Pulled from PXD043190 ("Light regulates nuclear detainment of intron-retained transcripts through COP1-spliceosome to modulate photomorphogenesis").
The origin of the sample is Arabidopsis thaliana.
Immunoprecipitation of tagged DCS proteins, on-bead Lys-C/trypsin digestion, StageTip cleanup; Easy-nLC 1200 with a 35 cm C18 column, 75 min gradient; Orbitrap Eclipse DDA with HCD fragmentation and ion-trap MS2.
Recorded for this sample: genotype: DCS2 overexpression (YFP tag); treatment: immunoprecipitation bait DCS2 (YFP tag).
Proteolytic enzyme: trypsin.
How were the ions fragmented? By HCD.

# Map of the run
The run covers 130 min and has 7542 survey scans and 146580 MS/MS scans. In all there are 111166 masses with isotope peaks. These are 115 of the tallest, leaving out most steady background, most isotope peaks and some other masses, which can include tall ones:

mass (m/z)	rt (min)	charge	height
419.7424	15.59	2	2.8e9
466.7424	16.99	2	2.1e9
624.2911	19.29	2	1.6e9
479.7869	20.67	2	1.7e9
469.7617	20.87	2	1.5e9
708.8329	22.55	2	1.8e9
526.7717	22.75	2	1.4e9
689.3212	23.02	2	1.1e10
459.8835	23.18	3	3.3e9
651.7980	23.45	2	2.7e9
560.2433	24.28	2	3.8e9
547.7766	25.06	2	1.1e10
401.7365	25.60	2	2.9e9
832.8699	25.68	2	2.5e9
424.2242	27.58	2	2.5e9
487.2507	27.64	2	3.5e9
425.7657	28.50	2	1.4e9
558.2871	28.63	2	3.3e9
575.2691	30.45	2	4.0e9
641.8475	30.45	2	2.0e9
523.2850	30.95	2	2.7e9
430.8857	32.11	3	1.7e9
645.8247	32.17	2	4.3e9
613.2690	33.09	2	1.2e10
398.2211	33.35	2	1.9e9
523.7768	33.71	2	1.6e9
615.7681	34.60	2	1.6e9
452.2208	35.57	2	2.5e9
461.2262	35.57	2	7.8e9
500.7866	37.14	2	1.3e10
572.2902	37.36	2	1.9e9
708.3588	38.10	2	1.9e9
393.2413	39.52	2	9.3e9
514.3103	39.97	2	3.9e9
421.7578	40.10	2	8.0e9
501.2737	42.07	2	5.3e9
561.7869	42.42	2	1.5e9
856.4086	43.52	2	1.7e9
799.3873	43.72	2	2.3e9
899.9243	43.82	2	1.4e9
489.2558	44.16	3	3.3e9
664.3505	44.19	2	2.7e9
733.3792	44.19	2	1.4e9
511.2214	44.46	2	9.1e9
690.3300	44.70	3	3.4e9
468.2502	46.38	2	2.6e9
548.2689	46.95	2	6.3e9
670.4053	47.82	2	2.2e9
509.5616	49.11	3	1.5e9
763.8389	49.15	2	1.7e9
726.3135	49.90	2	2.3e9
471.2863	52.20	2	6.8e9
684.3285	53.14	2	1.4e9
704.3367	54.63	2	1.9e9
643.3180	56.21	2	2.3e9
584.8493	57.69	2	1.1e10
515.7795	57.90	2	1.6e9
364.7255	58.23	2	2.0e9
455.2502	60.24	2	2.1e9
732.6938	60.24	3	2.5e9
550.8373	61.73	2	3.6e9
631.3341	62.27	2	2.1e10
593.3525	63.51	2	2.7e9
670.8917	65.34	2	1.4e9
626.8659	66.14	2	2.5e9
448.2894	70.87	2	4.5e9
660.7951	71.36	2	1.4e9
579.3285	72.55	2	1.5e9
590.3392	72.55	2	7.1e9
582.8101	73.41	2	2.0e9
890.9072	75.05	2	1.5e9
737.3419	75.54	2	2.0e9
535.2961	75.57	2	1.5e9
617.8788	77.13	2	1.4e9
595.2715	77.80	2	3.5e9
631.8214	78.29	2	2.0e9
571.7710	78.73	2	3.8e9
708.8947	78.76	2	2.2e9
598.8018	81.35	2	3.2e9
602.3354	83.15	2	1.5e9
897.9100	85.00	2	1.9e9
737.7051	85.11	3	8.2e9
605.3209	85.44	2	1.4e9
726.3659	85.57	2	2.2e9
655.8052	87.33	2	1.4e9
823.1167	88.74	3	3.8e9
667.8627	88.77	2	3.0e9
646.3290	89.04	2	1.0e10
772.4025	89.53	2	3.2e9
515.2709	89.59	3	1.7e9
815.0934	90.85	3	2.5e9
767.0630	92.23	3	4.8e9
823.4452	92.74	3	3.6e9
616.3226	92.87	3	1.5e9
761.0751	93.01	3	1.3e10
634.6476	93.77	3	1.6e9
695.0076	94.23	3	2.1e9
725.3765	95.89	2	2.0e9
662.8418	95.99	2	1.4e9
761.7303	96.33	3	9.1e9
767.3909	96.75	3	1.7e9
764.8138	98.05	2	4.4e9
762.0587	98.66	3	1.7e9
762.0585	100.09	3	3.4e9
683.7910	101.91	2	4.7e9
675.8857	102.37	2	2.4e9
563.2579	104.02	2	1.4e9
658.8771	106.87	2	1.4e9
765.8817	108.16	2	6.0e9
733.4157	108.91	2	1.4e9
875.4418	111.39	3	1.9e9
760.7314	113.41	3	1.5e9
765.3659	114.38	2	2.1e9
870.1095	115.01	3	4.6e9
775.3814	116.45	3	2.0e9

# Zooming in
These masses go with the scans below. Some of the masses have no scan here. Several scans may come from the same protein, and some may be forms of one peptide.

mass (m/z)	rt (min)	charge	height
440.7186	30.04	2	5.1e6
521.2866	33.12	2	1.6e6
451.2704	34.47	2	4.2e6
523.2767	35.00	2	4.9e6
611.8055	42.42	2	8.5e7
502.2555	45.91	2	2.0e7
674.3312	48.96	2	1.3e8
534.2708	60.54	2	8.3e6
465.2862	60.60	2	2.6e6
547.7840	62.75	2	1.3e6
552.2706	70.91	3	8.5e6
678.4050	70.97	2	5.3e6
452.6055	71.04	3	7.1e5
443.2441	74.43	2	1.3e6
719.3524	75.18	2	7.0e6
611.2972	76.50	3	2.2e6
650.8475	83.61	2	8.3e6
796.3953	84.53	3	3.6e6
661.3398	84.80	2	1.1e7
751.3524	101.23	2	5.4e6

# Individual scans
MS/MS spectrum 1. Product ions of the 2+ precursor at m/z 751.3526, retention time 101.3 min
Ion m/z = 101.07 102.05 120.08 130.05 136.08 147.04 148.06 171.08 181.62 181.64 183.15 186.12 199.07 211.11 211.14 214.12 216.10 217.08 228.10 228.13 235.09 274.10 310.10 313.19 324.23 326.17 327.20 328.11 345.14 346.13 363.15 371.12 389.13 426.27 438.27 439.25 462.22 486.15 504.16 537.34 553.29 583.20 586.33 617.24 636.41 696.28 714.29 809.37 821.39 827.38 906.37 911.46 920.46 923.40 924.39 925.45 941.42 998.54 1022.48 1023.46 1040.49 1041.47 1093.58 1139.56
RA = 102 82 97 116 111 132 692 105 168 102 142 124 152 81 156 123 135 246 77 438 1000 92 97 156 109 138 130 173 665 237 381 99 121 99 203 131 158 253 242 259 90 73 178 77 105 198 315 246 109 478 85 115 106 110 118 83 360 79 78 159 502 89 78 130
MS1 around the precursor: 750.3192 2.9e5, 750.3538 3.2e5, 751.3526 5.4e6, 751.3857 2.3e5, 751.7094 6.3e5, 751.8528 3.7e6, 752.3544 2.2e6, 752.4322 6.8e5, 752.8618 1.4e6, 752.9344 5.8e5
Peak labels:
* 148.06 = y1
* 235.09 = y2
* 363.15 = y3
* 462.22 = y4
* 998.54 = y9
* 274.10 = b3
* 389.13 = b4
* 504.16 = b5
* 714.29 = b7
* 827.38 = b8
* 941.42 = b9
* 1040.49 = b10
* 1139.56 = b11
* 130.05 = y1-H2O
* 217.08 = y2-H2O
* 345.14 = y3-H2O
* 346.13 = y3-NH3
* 371.12 = b4-H2O
* 486.15 = b5-H2O
* 583.20 = b6-H2O
* 696.28 = b7-H2O
* 809.37 = b8-H2O
* 924.39 = b9-NH3
* 1022.48 = b10-H2O
* 1023.46 = b10-NH3
* 183.15 = internal PL-CO
* 186.12 = internal NV-CO
* 211.14 = internal PL
* 214.12 = internal NV
* 216.10 = internal QS
* 228.13 = internal LN
* 313.19 = internal NVV
* 324.23 = internal PLL
* 326.17 = internal DPL
* 327.20 = internal LNV
* 328.11 = internal DDP
* 426.27 = internal LNVV
* 438.27 = internal PLLN
* 439.25 = internal DPLL
* 537.34 = internal PLLNV
* 636.41 = internal PLLNVV
* 101.07 = immonium Q
* 102.05 = immonium E
Sequence: DGTDDPLLNVVQSE 0.99
From: Probable carboxylesterase 12 (CXE12, Q9SMN0)

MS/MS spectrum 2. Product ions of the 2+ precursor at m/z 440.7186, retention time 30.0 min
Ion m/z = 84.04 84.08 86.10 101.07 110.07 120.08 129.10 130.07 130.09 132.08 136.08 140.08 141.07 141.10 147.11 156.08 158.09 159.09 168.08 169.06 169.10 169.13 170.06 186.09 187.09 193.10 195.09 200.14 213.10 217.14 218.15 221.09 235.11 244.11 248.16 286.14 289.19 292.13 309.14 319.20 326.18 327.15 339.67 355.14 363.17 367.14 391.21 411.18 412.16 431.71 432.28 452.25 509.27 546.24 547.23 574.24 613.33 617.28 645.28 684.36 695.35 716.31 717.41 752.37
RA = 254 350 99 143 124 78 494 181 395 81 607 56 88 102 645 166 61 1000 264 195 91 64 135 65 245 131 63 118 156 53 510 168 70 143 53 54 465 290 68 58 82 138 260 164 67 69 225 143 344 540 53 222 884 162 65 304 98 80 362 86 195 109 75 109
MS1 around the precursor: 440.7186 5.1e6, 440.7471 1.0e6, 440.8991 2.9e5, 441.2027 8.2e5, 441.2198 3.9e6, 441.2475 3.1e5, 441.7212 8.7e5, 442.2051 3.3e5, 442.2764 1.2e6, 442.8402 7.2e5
Peak labels:
* 147.11 = y1
* 218.15 = y2
* 289.19 = y3
* 452.25 = y4
* 509.27 = y5
* 695.35 = y6
* 752.37 = y7
* 186.09 = b2
* 129.10 = y1-H2O
* 130.09 = y1-NH3
* 200.14 = y2-H2O
* 339.67 = y6-NH3^2
* 168.08 = b2-H2O
* 169.06 = b2-NH3
* 355.14 = b3-NH3
* 411.18 = b4-H2O
* 412.16 = b4-NH3
* 574.24 = b5-H2O
* 645.28 = b6-H2O
* 716.31 = b7-H2O
* 101.07 = a1
* 158.09 = a2
* 431.71 = precursor-H2O^2
* 193.10 = internal GY-CO
* 221.09 = internal GY
* 235.11 = internal YA
* 244.11 = internal GW
* 292.13 = internal GYA
* 363.17 = internal GYAA
* 84.04 = immonium Q-NH3
* 84.08 = immonium K-NH3
* 136.08 = immonium Y
* 159.09 = immonium W
Sequence: QGWGYAAK 0.99
From: Probable carboxylesterase 12 (CXE12, Q9SMN0)

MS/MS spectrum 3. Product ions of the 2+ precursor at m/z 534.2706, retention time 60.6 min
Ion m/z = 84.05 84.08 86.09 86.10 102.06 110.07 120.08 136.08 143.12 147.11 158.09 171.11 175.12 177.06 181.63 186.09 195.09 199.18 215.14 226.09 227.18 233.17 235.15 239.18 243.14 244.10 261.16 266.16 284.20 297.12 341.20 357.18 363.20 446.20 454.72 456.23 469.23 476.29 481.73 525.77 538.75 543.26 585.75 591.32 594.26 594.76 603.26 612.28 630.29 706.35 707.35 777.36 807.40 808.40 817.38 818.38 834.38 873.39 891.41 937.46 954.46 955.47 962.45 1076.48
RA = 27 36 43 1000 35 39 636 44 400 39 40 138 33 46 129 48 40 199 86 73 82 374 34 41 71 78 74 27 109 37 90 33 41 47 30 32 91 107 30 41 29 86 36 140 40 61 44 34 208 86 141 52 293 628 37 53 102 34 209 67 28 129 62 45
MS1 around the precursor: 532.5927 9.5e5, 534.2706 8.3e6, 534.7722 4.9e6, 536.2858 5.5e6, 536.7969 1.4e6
Peak labels:
* 175.12 = y1
* 363.20 = y3
* 476.29 = y4
* 591.32 = y5
* 706.35 = y6
* 807.40 = y7
* 954.46 = y8
* 261.16 = b2
* 158.09 = y1-NH3
* 233.17 = a2
* 525.77 = precursor-NH3^2
* 86.10 = immonium L/I
* 120.08 = immonium F
Sequence: LFTDDLTSR 0.95
From: Tripeptidyl-peptidase 2 (TPP2, F4JVN6)

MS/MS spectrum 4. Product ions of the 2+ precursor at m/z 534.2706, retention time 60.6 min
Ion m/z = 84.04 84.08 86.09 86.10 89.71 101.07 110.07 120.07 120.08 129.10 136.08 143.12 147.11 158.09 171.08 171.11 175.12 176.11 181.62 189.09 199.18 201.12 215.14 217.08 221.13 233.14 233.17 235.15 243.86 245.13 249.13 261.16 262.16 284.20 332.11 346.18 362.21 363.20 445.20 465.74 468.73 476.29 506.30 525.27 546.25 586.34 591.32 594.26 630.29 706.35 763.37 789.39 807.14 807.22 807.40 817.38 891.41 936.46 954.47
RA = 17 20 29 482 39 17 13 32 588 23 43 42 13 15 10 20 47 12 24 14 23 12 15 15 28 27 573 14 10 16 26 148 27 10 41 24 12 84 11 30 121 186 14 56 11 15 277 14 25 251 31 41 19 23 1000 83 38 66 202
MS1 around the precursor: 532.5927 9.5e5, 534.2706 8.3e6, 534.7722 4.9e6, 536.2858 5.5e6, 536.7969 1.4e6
Same precursor as scan 3 and at about the same time. Recurring here: that scan's b2, y1, y3, y4, y5, y6, y7 and y8.
Peak labels:
* 175.12 = y1
* 262.16 = y2
* 363.20 = y3
* 476.29 = y4
* 591.32 = y5
* 706.35 = y6
* 807.40 = y7
* 954.47 = y8
* 261.16 = b2
* 362.21 = b3
* 158.09 = y1-NH3
* 245.13 = y2-NH3
* 346.18 = y3-NH3
* 789.39 = y7-H2O
* 936.46 = y8-H2O
* 468.73 = y8-H2O^2
* 233.17 = a2
* 525.27 = precursor-H2O^2
* 171.08 = internal TS-H2O
* 189.09 = internal TS
* 217.08 = internal TD
* 221.13 = internal FT-CO
* 249.13 = internal FT
* 332.11 = internal TDD
* 445.20 = internal TDDL
* 86.10 = immonium L/I
* 120.08 = immonium F
Sequence: LFTDDLTSR 0.99
From: Tripeptidyl-peptidase 2 (TPP2, F4JVN6)

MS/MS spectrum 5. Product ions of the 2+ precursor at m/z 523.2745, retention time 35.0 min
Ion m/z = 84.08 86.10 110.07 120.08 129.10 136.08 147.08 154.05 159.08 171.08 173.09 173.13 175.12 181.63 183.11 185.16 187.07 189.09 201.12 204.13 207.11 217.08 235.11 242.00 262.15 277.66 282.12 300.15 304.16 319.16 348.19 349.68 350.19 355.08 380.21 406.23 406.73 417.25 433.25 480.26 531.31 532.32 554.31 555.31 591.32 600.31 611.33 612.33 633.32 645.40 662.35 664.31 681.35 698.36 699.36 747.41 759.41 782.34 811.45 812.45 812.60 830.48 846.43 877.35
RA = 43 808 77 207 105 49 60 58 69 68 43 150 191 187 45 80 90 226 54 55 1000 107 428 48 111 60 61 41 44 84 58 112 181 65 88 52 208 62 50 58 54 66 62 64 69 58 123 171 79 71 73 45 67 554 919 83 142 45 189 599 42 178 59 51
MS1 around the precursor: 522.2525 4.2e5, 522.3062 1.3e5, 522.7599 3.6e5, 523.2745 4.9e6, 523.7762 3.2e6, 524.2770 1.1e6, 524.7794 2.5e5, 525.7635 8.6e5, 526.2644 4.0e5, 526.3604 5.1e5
Peak labels:
* 175.12 = y1
* 304.16 = y2
* 417.25 = y3
* 554.31 = y4
* 277.66 = y4^2
* 611.33 = y5
* 698.36 = y6
* 349.68 = y6^2
* 811.45 = y7
* 406.23 = y7^2
* 235.11 = b2
* 348.19 = b3
* 207.11 = a2
* 173.13 = internal IS-CO
* 183.11 = internal IS-H2O
* 201.12 = internal IS
* 282.12 = internal SGH
* 86.10 = immonium L/I
* 110.07 = immonium H
* 120.08 = immonium F
Sequence: SFISGHIER 0.99
From: Tripeptidyl-peptidase 2 (TPP2, F4JVN6)

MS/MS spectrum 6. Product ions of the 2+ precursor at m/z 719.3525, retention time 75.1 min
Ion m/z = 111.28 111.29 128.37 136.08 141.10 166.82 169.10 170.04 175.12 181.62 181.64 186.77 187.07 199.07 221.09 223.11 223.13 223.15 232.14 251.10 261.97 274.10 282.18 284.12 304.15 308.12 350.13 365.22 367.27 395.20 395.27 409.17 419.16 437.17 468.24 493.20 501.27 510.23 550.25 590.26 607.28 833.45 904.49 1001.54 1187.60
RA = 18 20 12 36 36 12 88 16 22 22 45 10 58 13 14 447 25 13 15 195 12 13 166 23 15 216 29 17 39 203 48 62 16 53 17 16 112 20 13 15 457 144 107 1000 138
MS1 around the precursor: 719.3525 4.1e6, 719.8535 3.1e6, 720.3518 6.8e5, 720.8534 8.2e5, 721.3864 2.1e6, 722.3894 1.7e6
Peak labels:
* 175.12 = y1
* 232.14 = y2
* 395.20 = y3
* 510.23 = y4
* 607.28 = y5
* 833.45 = y7
* 904.49 = y8
* 1001.54 = y9
* 501.27 = y9^2
* 1187.60 = y11
* 251.10 = b2
* 308.12 = b3
* 437.17 = b4
* 493.20 = y4-NH3
* 590.26 = y5-NH3
* 419.16 = b4-H2O
* 223.11 = a2
* 409.17 = a4
* 141.10 = internal PA-CO
* 169.10 = internal PA
* 187.07 = internal GE
* 221.09 = internal YG
* 282.18 = internal PAL
* 284.12 = internal GEP
* 350.13 = internal YGE
* 395.27 = internal PALL
* 136.08 = immonium Y
Sequence: SYGEPALLPDYGR 0.99
From: Tripeptidyl-peptidase 2 (TPP2, F4JVN6)

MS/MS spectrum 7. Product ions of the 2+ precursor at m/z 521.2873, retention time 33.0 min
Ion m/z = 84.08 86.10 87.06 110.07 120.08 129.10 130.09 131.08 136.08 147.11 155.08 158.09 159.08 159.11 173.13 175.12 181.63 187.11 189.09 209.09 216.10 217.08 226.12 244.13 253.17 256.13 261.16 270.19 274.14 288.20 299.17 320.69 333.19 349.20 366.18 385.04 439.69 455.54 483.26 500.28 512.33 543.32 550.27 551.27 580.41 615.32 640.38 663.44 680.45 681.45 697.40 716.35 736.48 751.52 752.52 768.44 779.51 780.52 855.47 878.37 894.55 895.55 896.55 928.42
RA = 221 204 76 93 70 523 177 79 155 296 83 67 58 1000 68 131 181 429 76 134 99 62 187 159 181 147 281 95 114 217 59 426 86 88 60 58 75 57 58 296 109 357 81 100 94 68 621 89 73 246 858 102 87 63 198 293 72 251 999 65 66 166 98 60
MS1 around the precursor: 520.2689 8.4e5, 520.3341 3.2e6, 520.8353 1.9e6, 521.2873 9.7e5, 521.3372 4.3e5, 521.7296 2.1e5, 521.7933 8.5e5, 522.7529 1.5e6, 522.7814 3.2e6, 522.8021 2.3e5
Peak labels:
* 175.12 = y1
* 333.19 = y3
* 543.32 = y5
* 640.38 = y6
* 320.69 = y6^2
* 697.40 = y7
* 349.20 = y7^2
* 768.44 = y8
* 855.47 = y9
* 187.11 = b2
* 274.14 = b3
* 158.09 = y1-NH3
* 256.13 = b3-H2O
* 159.11 = a2
* 131.08 = internal SA-CO
* 155.08 = internal GP
* 159.08 = internal SA
* 216.10 = internal SAG
* 226.12 = internal AGP
* 86.10 = immonium L/I
Sequence: SVSAGPPLTGR 0.99
From: Aldehyde dehydrogenase 22A1 (ALDH22A1, Q0WSF1)

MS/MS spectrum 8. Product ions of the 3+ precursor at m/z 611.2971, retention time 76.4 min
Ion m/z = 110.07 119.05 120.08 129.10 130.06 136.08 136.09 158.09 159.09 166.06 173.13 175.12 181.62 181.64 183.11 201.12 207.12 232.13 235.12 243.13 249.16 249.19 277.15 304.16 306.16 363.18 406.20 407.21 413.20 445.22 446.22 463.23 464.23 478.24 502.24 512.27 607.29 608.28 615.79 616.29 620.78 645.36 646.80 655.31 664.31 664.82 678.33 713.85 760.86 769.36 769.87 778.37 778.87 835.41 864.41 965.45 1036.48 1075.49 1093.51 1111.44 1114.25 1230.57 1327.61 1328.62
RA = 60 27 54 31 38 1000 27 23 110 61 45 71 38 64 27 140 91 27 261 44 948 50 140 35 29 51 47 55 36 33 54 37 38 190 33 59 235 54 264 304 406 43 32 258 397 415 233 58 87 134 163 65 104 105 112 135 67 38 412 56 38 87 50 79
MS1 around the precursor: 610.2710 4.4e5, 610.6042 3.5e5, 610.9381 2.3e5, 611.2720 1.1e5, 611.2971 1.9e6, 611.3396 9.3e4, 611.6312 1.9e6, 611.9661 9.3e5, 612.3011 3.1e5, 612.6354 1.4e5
Peak labels:
* 175.12 = y1
* 306.16 = y2
* 407.21 = y3
* 478.24 = y4
* 607.29 = y5
* 678.33 = y6
* 864.41 = y7
* 965.45 = y8
* 1036.48 = y9
* 1093.51 = y10
* 1230.57 = y11
* 615.79 = y11^2
* 1327.61 = y12
* 664.31 = y12^2
* 713.85 = y13^2
* 778.37 = y14^2
* 277.15 = b2
* 406.20 = b3
* 158.09 = y1-NH3
* 1075.49 = y10-H2O
* 655.31 = y12-H2O^2
* 769.36 = y14-H2O^2
* 769.87 = y14-NH3^2
* 249.16 = a2
* 207.12 = internal PH-CO
* 235.12 = internal PH
* 243.13 = internal IE
* 363.18 = internal PHGA
* 463.23 = internal EVPH
* 110.07 = immonium H
* 136.08 = immonium Y
* 159.09 = immonium W
* 616.29 = y11^2 M+1
* 664.82 = y12^2 M+1
* 778.87 = y14^2 M+1
* 1328.62 = y12 M+1
Sequence: YIEVPHGATWAEATMR 0.99
From: Tripeptidyl-peptidase 2 (TPP2, F4JVN6)

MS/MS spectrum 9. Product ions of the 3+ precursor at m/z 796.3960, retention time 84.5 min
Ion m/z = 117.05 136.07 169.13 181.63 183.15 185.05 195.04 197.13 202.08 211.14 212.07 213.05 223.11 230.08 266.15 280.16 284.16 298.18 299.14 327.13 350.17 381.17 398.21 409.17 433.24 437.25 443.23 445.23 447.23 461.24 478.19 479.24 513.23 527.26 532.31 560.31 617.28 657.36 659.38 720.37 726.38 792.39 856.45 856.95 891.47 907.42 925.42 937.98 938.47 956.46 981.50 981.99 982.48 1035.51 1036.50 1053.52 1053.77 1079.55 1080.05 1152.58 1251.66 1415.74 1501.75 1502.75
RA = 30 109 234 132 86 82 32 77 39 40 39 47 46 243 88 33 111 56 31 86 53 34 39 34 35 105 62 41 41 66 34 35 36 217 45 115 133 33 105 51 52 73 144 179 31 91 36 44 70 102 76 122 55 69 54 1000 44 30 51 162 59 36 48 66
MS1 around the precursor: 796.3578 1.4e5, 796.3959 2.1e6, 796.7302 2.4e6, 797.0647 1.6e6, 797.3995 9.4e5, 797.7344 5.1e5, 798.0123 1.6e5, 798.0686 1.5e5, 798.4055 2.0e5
Peak labels:
* 617.28 = y5
* 956.46 = y8
* 1053.52 = y9
* 527.26 = y9^2
* 1152.58 = y10
* 1251.66 = y11
* 1501.75 = y13
* 856.45 = y15^2
* 937.98 = y16^2
* 981.50 = y17^2
* 1079.55 = y19^2
* 230.08 = b2
* 327.13 = b3
* 513.23 = b5
* 1035.51 = y9-H2O
* 1036.50 = y9-NH3
* 212.07 = b2-H2O
* 213.05 = b2-NH3
* 409.17 = b4-NH3
* 202.08 = a2
* 299.14 = a3
* 169.13 = internal PV-CO
* 183.15 = internal PI-CO
* 197.13 = internal PV
* 211.14 = internal PI
* 266.15 = internal PVS-H2O
* 280.16 = internal PIS-H2O
* 284.16 = internal PVS
* 298.18 = internal PIS
* 350.17 = internal VSY
* 437.25 = internal PPNK
* 447.23 = internal PVSY
* 461.24 = internal SYPI
* 560.31 = internal PISYV
* 657.36 = internal PVSYPI
* 659.38 = internal PISYVV
* 136.07 = immonium Y
* 856.95 = y15^2 M+1
* 981.99 = y17^2 M+1
* 1080.05 = y19^2 M+1
* 1502.75 = y13 M+1
Sequence: DNPVSYPISYVVPPNKPEEDK 0.99
From: Tripeptidyl-peptidase 2 (TPP2, F4JVN6)

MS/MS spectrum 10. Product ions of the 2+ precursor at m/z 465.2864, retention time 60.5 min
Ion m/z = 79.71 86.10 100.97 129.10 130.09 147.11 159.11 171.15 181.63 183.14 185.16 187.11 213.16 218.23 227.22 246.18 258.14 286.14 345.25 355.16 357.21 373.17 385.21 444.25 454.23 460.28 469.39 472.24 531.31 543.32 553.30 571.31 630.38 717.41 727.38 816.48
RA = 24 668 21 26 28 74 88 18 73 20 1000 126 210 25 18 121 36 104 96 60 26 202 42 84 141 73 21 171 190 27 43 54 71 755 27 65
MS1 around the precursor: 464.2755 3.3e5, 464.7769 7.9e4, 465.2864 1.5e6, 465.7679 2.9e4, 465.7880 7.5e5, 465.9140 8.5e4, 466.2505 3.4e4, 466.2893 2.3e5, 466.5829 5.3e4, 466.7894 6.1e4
Peak labels:
* 147.11 = y1
* 246.18 = y2
* 345.25 = y3
* 460.28 = y4
* 531.31 = y5
* 630.38 = y6
* 717.41 = y7
* 816.48 = y8
* 213.16 = b2
* 129.10 = y1-H2O
* 130.09 = y1-NH3
* 185.16 = a2
* 159.11 = internal VS-CO
* 187.11 = internal VS
* 258.14 = internal SVA
* 286.14 = internal VAD
* 357.21 = internal VSVA
* 373.17 = internal SVAD
* 385.21 = internal VADV
* 86.10 = immonium L/I
Sequence: LVSVADVVK 0.99
From: Phosphoglucomutase, chloroplastic (PGMP, Q9SCY0)

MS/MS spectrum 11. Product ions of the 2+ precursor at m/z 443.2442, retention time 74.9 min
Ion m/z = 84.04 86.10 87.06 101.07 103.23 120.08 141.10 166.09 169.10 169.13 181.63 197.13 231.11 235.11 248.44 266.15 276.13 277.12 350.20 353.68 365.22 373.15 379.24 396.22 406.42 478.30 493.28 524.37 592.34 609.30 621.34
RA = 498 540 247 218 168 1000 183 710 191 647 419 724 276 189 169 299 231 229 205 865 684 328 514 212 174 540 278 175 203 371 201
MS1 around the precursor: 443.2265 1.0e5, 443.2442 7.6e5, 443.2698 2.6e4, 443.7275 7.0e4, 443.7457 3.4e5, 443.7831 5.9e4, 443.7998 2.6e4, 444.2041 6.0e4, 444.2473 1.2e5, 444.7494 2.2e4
Peak labels:
* 166.09 = y1
* 197.13 = b2
* 365.22 = b4
* 478.30 = b5
* 592.34 = b6
* 276.13 = y2-H2O
* 277.12 = y2-NH3
* 169.13 = a2
* 141.10 = internal PA-CO
* 169.10 = internal PA
* 266.15 = internal PPA
* 379.24 = internal PPAL
* 396.22 = internal PALN
* 493.28 = internal PPALN
* 621.34 = internal PPALNQ
* 84.04 = immonium Q-NH3
* 86.10 = immonium L/I
* 87.06 = immonium N
* 101.07 = immonium Q
* 120.08 = immonium F
Sequence: VPPALNQF 0.98
From: Large ribosomal subunit protein eL8z (RPL7AA, P49692) (or a close relative)

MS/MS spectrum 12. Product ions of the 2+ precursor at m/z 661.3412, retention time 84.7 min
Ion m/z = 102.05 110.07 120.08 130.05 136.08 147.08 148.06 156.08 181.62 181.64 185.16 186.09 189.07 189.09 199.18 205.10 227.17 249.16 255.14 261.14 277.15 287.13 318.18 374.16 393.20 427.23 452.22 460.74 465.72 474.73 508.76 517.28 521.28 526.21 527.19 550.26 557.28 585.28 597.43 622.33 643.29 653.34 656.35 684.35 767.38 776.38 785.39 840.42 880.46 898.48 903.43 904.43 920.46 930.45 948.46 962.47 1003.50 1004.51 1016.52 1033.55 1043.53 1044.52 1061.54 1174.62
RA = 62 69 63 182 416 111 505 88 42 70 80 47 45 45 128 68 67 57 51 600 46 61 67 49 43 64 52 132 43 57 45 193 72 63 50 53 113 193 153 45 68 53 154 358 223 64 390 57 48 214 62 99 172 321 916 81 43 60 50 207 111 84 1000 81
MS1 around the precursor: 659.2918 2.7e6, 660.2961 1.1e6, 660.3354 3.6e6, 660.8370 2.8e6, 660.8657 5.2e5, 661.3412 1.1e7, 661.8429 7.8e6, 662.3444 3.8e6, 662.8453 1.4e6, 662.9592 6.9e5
Peak labels:
* 148.06 = y1
* 261.14 = y2
* 585.28 = b5
* 684.35 = b6
* 785.39 = b7
* 393.20 = b7^2
* 948.46 = b8
* 474.73 = b8^2
* 1061.54 = b9
* 1174.62 = b10
* 130.05 = y1-H2O
* 767.38 = b7-H2O
* 930.45 = b8-H2O
* 465.72 = b8-H2O^2
* 1043.53 = b9-H2O
* 1044.52 = b9-NH3
* 557.28 = a5
* 656.35 = a6
* 920.46 = a8
* 1033.55 = a9
* 199.18 = internal LI-CO
* 227.17 = internal LI
* 249.16 = internal YL-CO
* 277.15 = internal YL
* 452.22 = internal NHVT
* 102.05 = immonium E
* 110.07 = immonium H
* 136.08 = immonium Y
Sequence: YGLNHVTYLIE 0.99
From: Large ribosomal subunit protein eL8z (RPL7AA, P49692) (or a close relative)

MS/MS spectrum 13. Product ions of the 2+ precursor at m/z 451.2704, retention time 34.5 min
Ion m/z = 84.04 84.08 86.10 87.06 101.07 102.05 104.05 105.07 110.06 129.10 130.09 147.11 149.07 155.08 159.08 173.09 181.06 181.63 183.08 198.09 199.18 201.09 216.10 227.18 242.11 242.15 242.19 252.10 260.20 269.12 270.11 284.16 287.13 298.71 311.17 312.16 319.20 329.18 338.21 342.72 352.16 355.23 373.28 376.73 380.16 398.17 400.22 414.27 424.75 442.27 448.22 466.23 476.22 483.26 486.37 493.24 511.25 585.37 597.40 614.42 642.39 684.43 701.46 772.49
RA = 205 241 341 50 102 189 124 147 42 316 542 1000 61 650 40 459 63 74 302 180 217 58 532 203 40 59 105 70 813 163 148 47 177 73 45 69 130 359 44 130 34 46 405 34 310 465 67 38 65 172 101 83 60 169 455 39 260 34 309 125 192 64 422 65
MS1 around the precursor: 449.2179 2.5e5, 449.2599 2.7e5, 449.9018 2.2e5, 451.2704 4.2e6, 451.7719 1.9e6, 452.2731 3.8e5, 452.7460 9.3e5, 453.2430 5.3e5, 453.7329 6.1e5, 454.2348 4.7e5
Peak labels:
* 147.11 = y1
* 260.20 = y2
* 373.28 = y3
* 486.37 = y4
* 614.42 = y5
* 701.46 = y6
* 772.49 = y7
* 201.09 = b2
* 129.10 = y1-H2O
* 130.09 = y1-NH3
* 242.19 = y2-H2O
* 597.40 = y5-NH3
* 684.43 = y6-NH3
* 342.72 = y6-NH3^2
* 183.08 = b2-H2O
* 270.11 = b3-H2O
* 398.17 = b4-H2O
* 511.25 = b5-H2O
* 102.05 = a1
* 173.09 = a2
* 442.27 = precursor-H2O^2
* 159.08 = internal AS
* 198.09 = internal SQ-H2O
* 199.18 = internal II-CO
* 216.10 = internal SQ
* 227.18 = internal II
* 242.15 = internal QI
* 269.12 = internal ASQ-H2O
* 287.13 = internal ASQ
* 311.17 = internal SQI-H2O
* 329.18 = internal SQI
* 355.23 = internal QII
* 400.22 = internal ASQI
* 84.04 = immonium E-H2O
* 84.08 = immonium K-NH3
* 86.10 = immonium L/I
* 101.07 = immonium Q
Sequence: EASQIIIK 0.99
From: Phosphoglucomutase, chloroplastic (PGMP, Q9SCY0)

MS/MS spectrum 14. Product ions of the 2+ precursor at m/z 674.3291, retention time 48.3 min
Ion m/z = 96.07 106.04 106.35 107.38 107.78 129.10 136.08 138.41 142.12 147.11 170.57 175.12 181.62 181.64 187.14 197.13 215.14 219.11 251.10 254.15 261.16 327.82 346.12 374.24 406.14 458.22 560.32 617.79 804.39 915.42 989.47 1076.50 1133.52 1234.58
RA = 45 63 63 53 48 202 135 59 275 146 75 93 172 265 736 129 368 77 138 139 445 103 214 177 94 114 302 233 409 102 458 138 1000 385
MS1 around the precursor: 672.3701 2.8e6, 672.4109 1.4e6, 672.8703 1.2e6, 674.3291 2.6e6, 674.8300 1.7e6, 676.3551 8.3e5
Peak labels:
* 147.11 = y1
* 261.16 = y2
* 374.24 = y3
* 560.32 = y4
* 804.39 = y6
* 989.47 = y8
* 1076.50 = y9
* 1133.52 = y10
* 1234.58 = y11
* 617.79 = y11^2
* 215.14 = b2
* 129.10 = y1-H2O
* 915.42 = y7-NH3
* 197.13 = b2-H2O
* 254.15 = b3-H2O
* 187.14 = a2
Sequence: ITGSGQEDWLNK 0.99
From: Probable carboxylesterase 12 (CXE12, Q9SMN0)

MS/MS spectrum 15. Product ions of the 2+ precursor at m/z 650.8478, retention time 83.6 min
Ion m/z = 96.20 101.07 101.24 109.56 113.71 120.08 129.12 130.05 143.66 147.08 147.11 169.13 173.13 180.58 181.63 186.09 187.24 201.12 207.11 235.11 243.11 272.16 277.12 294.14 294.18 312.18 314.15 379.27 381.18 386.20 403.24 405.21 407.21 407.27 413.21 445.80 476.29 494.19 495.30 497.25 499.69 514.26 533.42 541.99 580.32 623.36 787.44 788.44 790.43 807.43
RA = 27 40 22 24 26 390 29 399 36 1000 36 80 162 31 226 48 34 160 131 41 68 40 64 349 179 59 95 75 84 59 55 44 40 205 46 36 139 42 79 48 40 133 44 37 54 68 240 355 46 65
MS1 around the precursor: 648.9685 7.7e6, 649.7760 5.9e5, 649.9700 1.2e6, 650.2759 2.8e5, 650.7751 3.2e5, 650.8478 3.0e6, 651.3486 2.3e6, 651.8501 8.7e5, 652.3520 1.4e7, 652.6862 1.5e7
Peak labels:
* 147.08 = y1
* 294.14 = y2
* 381.18 = y3
* 787.44 = y7
* 201.12 = b2
* 272.16 = b3
* 386.20 = b4
* 514.26 = b5
* 807.43 = b8
* 130.05 = y1-NH3
* 277.12 = y2-NH3
* 173.13 = a2
* 186.09 = internal AN
* 207.11 = internal SF-CO
* 235.11 = internal SF
* 243.11 = internal NQ
* 294.18 = internal PPV
* 314.15 = internal ANQ
* 407.27 = internal PPVI
* 413.21 = internal VANQ
* 101.07 = immonium Q
* 120.08 = immonium F
Sequence: TVANQPPVISFQ 0.99
From: Tripeptidyl-peptidase 2 (TPP2, F4JVN6)

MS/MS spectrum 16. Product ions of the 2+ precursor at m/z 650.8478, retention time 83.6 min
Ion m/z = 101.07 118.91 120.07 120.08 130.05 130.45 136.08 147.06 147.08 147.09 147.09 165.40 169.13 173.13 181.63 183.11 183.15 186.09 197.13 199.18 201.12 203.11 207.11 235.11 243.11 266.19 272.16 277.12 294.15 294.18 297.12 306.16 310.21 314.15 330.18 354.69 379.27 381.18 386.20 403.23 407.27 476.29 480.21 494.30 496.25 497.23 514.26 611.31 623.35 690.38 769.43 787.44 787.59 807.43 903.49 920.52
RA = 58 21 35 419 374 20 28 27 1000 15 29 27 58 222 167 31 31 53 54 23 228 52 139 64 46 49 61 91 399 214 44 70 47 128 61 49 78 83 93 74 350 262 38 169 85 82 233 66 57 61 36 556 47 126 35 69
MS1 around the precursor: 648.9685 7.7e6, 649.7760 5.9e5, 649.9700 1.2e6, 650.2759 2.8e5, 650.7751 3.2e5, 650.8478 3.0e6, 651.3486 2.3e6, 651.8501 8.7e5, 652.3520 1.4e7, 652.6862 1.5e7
Same precursor as scan 15 and at about the same time. The peaks in common include scan 15's b3, b4, b5, b8, y1, y2, y3 and y7.
Peak labels:
* 147.08 = y1
* 294.15 = y2
* 381.18 = y3
* 690.38 = y6
* 787.44 = y7
* 201.12 = b2
* 272.16 = b3
* 386.20 = b4
* 514.26 = b5
* 611.31 = b6
* 807.43 = b8
* 920.52 = b9
* 130.05 = y1-NH3
* 277.12 = y2-NH3
* 769.43 = y7-H2O
* 183.11 = b2-H2O
* 496.25 = b5-H2O
* 497.23 = b5-NH3
* 903.49 = b9-NH3
* 173.13 = a2
* 169.13 = internal PV-CO
* 186.09 = internal AN
* 197.13 = internal PV
* 207.11 = internal SF-CO
* 235.11 = internal SF
* 243.11 = internal NQ
* 294.18 = internal PPV
* 310.21 = internal PVI
* 314.15 = internal ANQ
* 407.27 = internal PPVI
* 494.30 = internal PPVIS
* 101.07 = immonium Q
* 120.08 = immonium F
Sequence: TVANQPPVISFQ 0.99
From: Tripeptidyl-peptidase 2 (TPP2, F4JVN6)

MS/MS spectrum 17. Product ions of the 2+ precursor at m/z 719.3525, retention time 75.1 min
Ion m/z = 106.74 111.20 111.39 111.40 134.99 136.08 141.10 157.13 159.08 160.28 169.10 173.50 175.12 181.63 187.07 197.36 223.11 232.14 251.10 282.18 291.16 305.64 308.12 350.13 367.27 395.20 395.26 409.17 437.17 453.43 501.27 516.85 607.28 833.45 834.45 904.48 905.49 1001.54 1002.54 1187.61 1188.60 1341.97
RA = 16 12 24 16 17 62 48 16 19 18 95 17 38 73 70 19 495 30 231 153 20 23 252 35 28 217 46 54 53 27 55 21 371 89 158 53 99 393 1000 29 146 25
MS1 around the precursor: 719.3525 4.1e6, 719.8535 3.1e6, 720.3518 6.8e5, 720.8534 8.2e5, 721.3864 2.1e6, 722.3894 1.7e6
Same precursor as scan 6 and at about the same time. Shared peaks include scan 6's y2, y3, y5, y7, y8, y9, y9^2 and y11.
Peak labels:
* 175.12 = y1
* 232.14 = y2
* 395.20 = y3
* 607.28 = y5
* 833.45 = y7
* 904.48 = y8
* 1001.54 = y9
* 501.27 = y9^2
* 1187.61 = y11
* 251.10 = b2
* 308.12 = b3
* 437.17 = b4
* 223.11 = a2
* 409.17 = a4
* 141.10 = internal PA-CO
* 159.08 = internal GE-CO
* 169.10 = internal PA
* 187.07 = internal GE
* 282.18 = internal PAL
* 350.13 = internal YGE
* 395.26 = internal PALL
* 136.08 = immonium Y
Sequence: SYGEPALLPDYGR 0.99
From: Tripeptidyl-peptidase 2 (TPP2, F4JVN6)

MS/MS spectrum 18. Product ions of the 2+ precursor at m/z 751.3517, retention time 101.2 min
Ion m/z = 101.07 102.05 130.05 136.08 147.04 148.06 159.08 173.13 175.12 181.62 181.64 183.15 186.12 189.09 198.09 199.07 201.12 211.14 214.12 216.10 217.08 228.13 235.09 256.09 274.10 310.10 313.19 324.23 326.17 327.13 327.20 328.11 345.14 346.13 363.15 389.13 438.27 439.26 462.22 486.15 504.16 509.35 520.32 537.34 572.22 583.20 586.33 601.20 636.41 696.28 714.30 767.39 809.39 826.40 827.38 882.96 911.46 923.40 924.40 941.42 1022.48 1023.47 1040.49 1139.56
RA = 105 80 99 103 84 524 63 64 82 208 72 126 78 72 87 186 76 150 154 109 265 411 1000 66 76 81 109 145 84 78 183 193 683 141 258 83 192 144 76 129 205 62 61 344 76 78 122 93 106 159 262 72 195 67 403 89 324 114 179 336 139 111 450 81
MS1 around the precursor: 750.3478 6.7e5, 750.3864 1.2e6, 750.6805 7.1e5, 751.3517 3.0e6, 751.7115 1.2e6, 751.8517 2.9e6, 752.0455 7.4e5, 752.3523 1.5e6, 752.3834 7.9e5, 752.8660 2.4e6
Same precursor as scan 1 and at about the same time. Recurring here: scan 1's b8, b9, b10, b11, y1, y2, y3 and y4.
Peak labels:
* 148.06 = y1
* 235.09 = y2
* 363.15 = y3
* 462.22 = y4
* 274.10 = b3
* 389.13 = b4
* 504.16 = b5
* 601.20 = b6
* 714.30 = b7
* 827.38 = b8
* 941.42 = b9
* 1040.49 = b10
* 1139.56 = b11
* 130.05 = y1-H2O
* 217.08 = y2-H2O
* 345.14 = y3-H2O
* 346.13 = y3-NH3
* 256.09 = b3-H2O
* 486.15 = b5-H2O
* 583.20 = b6-H2O
* 696.28 = b7-H2O
* 923.40 = b9-H2O
* 924.40 = b9-NH3
* 1022.48 = b10-H2O
* 1023.47 = b10-NH3
* 159.08 = internal GT
* 183.15 = internal PL-CO
* 186.12 = internal NV-CO
* 198.09 = internal QS-H2O
* 211.14 = internal PL
* 214.12 = internal NV
* 216.10 = internal QS
* 228.13 = internal LN
* 313.19 = internal NVV
* 324.23 = internal PLL
* 326.17 = internal DPL
* 327.20 = internal LNV
* 328.11 = internal DDP
* 438.27 = internal PLLN
* 439.26 = internal DPLL
* 537.34 = internal PLLNV
* 636.41 = internal PLLNVV
* 101.07 = immonium Q
* 102.05 = immonium E
Sequence: DGTDDPLLNVVQSE 0.99
From: Probable carboxylesterase 12 (CXE12, Q9SMN0)

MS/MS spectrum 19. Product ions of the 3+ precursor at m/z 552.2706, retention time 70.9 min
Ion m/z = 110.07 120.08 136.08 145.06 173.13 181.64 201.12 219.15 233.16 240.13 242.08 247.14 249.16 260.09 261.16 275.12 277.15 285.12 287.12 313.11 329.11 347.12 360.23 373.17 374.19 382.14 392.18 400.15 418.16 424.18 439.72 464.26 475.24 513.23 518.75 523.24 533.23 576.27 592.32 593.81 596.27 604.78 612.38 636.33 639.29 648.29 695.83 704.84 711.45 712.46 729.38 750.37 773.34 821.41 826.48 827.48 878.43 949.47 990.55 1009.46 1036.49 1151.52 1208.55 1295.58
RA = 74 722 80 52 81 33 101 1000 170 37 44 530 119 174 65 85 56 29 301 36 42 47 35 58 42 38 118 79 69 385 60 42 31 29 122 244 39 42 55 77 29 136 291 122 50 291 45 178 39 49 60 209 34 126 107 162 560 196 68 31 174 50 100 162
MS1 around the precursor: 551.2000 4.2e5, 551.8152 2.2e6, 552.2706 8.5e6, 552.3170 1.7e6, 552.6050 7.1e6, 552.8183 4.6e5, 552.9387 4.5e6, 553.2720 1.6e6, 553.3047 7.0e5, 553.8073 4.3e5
Peak labels:
* 287.12 = y2
* 424.18 = y3
* 523.24 = y4
* 636.33 = y5
* 750.37 = y6
* 821.41 = y7
* 878.43 = y8
* 439.72 = y8^2
* 949.47 = y9
* 475.24 = y9^2
* 1036.49 = y10
* 518.75 = y10^2
* 1151.52 = y11
* 576.27 = y11^2
* 1208.55 = y12
* 604.78 = y12^2
* 1295.58 = y13
* 648.29 = y13^2
* 704.84 = y14^2
* 247.14 = b2
* 360.23 = b3
* 639.29 = y13-H2O^2
* 695.83 = y14-H2O^2
* 219.15 = a2
* 145.06 = internal SG
* 173.13 = internal LS-CO
* 201.12 = internal LS
* 233.16 = internal FL-CO
* 242.08 = internal SGD-H2O
* 260.09 = internal SGD
* 261.16 = internal FL
* 275.12 = internal HH
* 347.12 = internal SGDS
* 373.17 = internal LSGD
* 374.19 = internal VHH
* 464.26 = internal NIVH
* 110.07 = immonium H
* 120.08 = immonium F
Sequence: VFLSGDSAGANIVHHM 0.99
From: Probable carboxylesterase 12 (CXE12, Q9SMN0)

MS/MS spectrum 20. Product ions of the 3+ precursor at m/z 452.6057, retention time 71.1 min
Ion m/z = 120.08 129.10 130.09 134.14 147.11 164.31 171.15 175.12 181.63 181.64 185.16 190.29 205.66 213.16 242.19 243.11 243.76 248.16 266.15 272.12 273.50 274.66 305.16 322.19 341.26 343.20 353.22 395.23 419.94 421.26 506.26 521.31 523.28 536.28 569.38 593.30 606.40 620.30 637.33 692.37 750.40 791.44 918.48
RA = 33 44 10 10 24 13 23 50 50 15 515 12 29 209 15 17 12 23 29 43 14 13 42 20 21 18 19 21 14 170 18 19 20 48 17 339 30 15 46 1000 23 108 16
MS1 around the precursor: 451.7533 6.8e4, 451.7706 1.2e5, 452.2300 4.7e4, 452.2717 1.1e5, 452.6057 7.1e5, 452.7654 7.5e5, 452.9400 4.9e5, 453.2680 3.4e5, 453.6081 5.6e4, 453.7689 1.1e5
Peak labels:
* 147.11 = y1
* 248.16 = y2
* 395.23 = y3
* 523.28 = y4
* 637.33 = y5
* 750.40 = y6
* 242.19 = b2
* 341.26 = b3
* 606.40 = b6
* 129.10 = y1-H2O
* 130.09 = y1-NH3
* 506.26 = y4-NH3
* 620.30 = y5-NH3
* 120.08 = immonium F
Sequence: LKVPPALNQFTK 0.90
From: Large ribosomal subunit protein eL8z (RPL7AA, P49692) (or a close relative)

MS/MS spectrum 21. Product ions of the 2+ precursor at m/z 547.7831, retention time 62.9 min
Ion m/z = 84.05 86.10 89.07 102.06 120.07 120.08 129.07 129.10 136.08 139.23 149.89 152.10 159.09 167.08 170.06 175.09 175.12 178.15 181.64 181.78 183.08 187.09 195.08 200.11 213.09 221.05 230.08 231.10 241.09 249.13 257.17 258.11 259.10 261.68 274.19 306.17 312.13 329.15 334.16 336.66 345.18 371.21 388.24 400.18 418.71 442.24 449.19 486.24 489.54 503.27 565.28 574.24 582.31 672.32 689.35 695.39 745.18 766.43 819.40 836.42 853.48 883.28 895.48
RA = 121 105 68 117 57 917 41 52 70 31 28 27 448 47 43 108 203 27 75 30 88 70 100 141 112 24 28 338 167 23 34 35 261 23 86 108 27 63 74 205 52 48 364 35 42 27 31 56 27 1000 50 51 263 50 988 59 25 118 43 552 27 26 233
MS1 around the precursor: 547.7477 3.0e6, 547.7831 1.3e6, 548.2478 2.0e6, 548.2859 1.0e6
Peak labels:
* 175.12 = y1
* 582.31 = y4
* 695.39 = y5
* 766.43 = y6
* 895.48 = y7
* 200.11 = b2
* 329.15 = b3
* 400.18 = b4
* 565.28 = y4-NH3
* 503.27 = y8-H2O^2
* 183.08 = b2-NH3
* 312.13 = b3-NH3
* 84.05 = immonium E-H2O
* 86.10 = immonium L/I
* 102.06 = immonium E
* 120.08 = immonium F
* 136.08 = immonium Y
Sequence: AQEAIPYFR 0.98
From: Phosphoglucomutase, chloroplastic (PGMP, Q9SCY0)

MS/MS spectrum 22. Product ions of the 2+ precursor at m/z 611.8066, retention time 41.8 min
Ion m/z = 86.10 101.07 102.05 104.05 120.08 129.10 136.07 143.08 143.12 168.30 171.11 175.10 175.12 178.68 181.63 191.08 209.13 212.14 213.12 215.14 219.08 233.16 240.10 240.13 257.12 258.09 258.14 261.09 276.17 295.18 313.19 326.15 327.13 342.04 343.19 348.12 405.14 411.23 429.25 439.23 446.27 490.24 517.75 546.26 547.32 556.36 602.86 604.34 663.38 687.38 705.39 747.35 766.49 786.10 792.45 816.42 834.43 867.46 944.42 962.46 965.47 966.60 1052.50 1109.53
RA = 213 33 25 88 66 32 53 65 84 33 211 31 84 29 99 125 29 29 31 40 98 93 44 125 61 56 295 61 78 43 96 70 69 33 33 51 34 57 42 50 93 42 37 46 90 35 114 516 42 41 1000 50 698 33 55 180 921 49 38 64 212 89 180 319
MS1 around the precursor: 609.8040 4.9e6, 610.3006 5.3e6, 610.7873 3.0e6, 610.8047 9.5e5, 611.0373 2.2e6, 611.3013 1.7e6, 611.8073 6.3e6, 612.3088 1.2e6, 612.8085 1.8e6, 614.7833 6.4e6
Peak labels:
* 175.12 = y1
* 276.17 = y2
* 446.27 = y4
* 547.32 = y5
* 604.34 = y6
* 705.39 = y7
* 834.43 = y8
* 965.47 = y9
* 1052.50 = y10
* 1109.53 = y11
* 171.11 = b2
* 258.14 = b3
* 429.25 = y4-NH3
* 687.38 = y7-H2O
* 816.42 = y8-H2O
* 517.75 = y10-H2O^2
* 546.26 = y11-H2O^2
* 240.13 = b3-H2O
* 143.12 = a2
* 191.08 = internal SM-CO
* 215.14 = internal LT
* 219.08 = internal SM
* 261.09 = internal ME
* 348.12 = internal SME
* 86.10 = immonium L/I
* 102.05 = immonium E
* 104.05 = immonium M
Sequence: LGSMETGTGLTR 0.99
From: Tripeptidyl-peptidase 2 (TPP2, F4JVN6)

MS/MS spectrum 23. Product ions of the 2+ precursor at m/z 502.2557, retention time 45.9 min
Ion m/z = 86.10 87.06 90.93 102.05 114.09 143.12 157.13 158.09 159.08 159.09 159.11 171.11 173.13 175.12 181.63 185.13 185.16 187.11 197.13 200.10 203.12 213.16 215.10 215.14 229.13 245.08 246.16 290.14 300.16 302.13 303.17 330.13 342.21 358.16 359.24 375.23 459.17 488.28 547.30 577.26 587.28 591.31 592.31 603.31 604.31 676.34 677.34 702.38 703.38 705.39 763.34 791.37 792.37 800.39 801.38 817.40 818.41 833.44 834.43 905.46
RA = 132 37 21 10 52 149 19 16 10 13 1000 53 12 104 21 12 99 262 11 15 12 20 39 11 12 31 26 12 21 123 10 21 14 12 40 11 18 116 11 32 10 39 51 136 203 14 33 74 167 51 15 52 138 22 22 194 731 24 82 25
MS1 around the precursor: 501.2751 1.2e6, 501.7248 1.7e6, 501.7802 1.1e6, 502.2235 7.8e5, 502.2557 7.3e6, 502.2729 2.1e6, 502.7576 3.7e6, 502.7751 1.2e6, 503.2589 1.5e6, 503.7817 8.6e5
Peak labels:
* 175.12 = y1
* 246.16 = y2
* 359.24 = y3
* 488.28 = y4
* 603.31 = y5
* 702.38 = y6
* 817.40 = y7
* 187.11 = b2
* 302.13 = b3
* 158.09 = y1-NH3
* 229.13 = y2-NH3
* 342.21 = y3-NH3
* 159.11 = a2
* 157.13 = internal LA-CO
* 185.13 = internal LA
* 215.10 = internal VD
* 245.08 = internal DE
* 330.13 = internal DVD
* 358.16 = internal DEL
* 459.17 = internal DVDE
* 86.10 = immonium L/I
* 102.05 = immonium E
Sequence: SVDVDELAR 0.99
From: Tripeptidyl-peptidase 2 (TPP2, F4JVN6)

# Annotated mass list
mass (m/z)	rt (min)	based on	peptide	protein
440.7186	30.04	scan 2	QGWGYAAK	CXE12
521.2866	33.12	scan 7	SVSAGPPLTGR	ALDH22A1
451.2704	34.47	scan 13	EASQIIIK	PGMP
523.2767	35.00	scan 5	SFISGHIER	TPP2
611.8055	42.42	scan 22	LGSMETGTGLTR	TPP2
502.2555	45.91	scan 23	SVDVDELAR	TPP2
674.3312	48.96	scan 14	ITGSGQEDWLNK	CXE12
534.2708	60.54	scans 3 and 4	LFTDDLTSR	TPP2
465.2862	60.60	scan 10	LVSVADVVK	PGMP
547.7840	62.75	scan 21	AQEAIPYFR	PGMP
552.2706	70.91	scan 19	VFLSGDSAGANIVHHM	CXE12
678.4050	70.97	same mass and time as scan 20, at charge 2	LKVPPALNQFTK	RPL7AA (or a close relative)
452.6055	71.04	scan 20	LKVPPALNQFTK	RPL7AA (or a close relative)
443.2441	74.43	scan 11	VPPALNQF	RPL7AA (or a close relative)
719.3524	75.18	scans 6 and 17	SYGEPALLPDYGR	TPP2
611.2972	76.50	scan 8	YIEVPHGATWAEATMR	TPP2
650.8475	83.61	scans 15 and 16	TVANQPPVISFQ	TPP2
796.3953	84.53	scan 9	DNPVSYPISYVVPPNKPEEDK	TPP2
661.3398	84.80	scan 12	YGLNHVTYLIE	RPL7AA (or a close relative)
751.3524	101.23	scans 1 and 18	DGTDDPLLNVVQSE	CXE12

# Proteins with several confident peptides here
- Scans 1, 2, 14, 18 and 19: 4 peptides of Probable carboxylesterase 12 (CXE12, Q9SMN0). These scans cover residues 138-149, 156-171, 232-245 and 270-277 of its 324 residues.
- Scans 3, 4, 5, 6, 8, 9, 15, 16, 17, 22 and 23: 8 peptides of Tripeptidyl-peptidase 2 (TPP2, F4JVN6). These scans cover residues 222-230, 409-420, 436-448, 757-768, 771-779, 781-796, 1108-1128 and 1221-1229 of its 1380 residues.
- Scans 10, 13 and 21: 3 peptides of Phosphoglucomutase, chloroplastic (PGMP, Q9SCY0). These scans cover residues 133-140, 374-382 and 472-480 of its 623 residues.
- Scans 11, 12 and 20: 3 peptides of Large ribosomal subunit protein eL8z (RPL7AA, P49692). These scans cover residues 66-77 and 129-139 of its 257 residues. Each could also come from a close relative.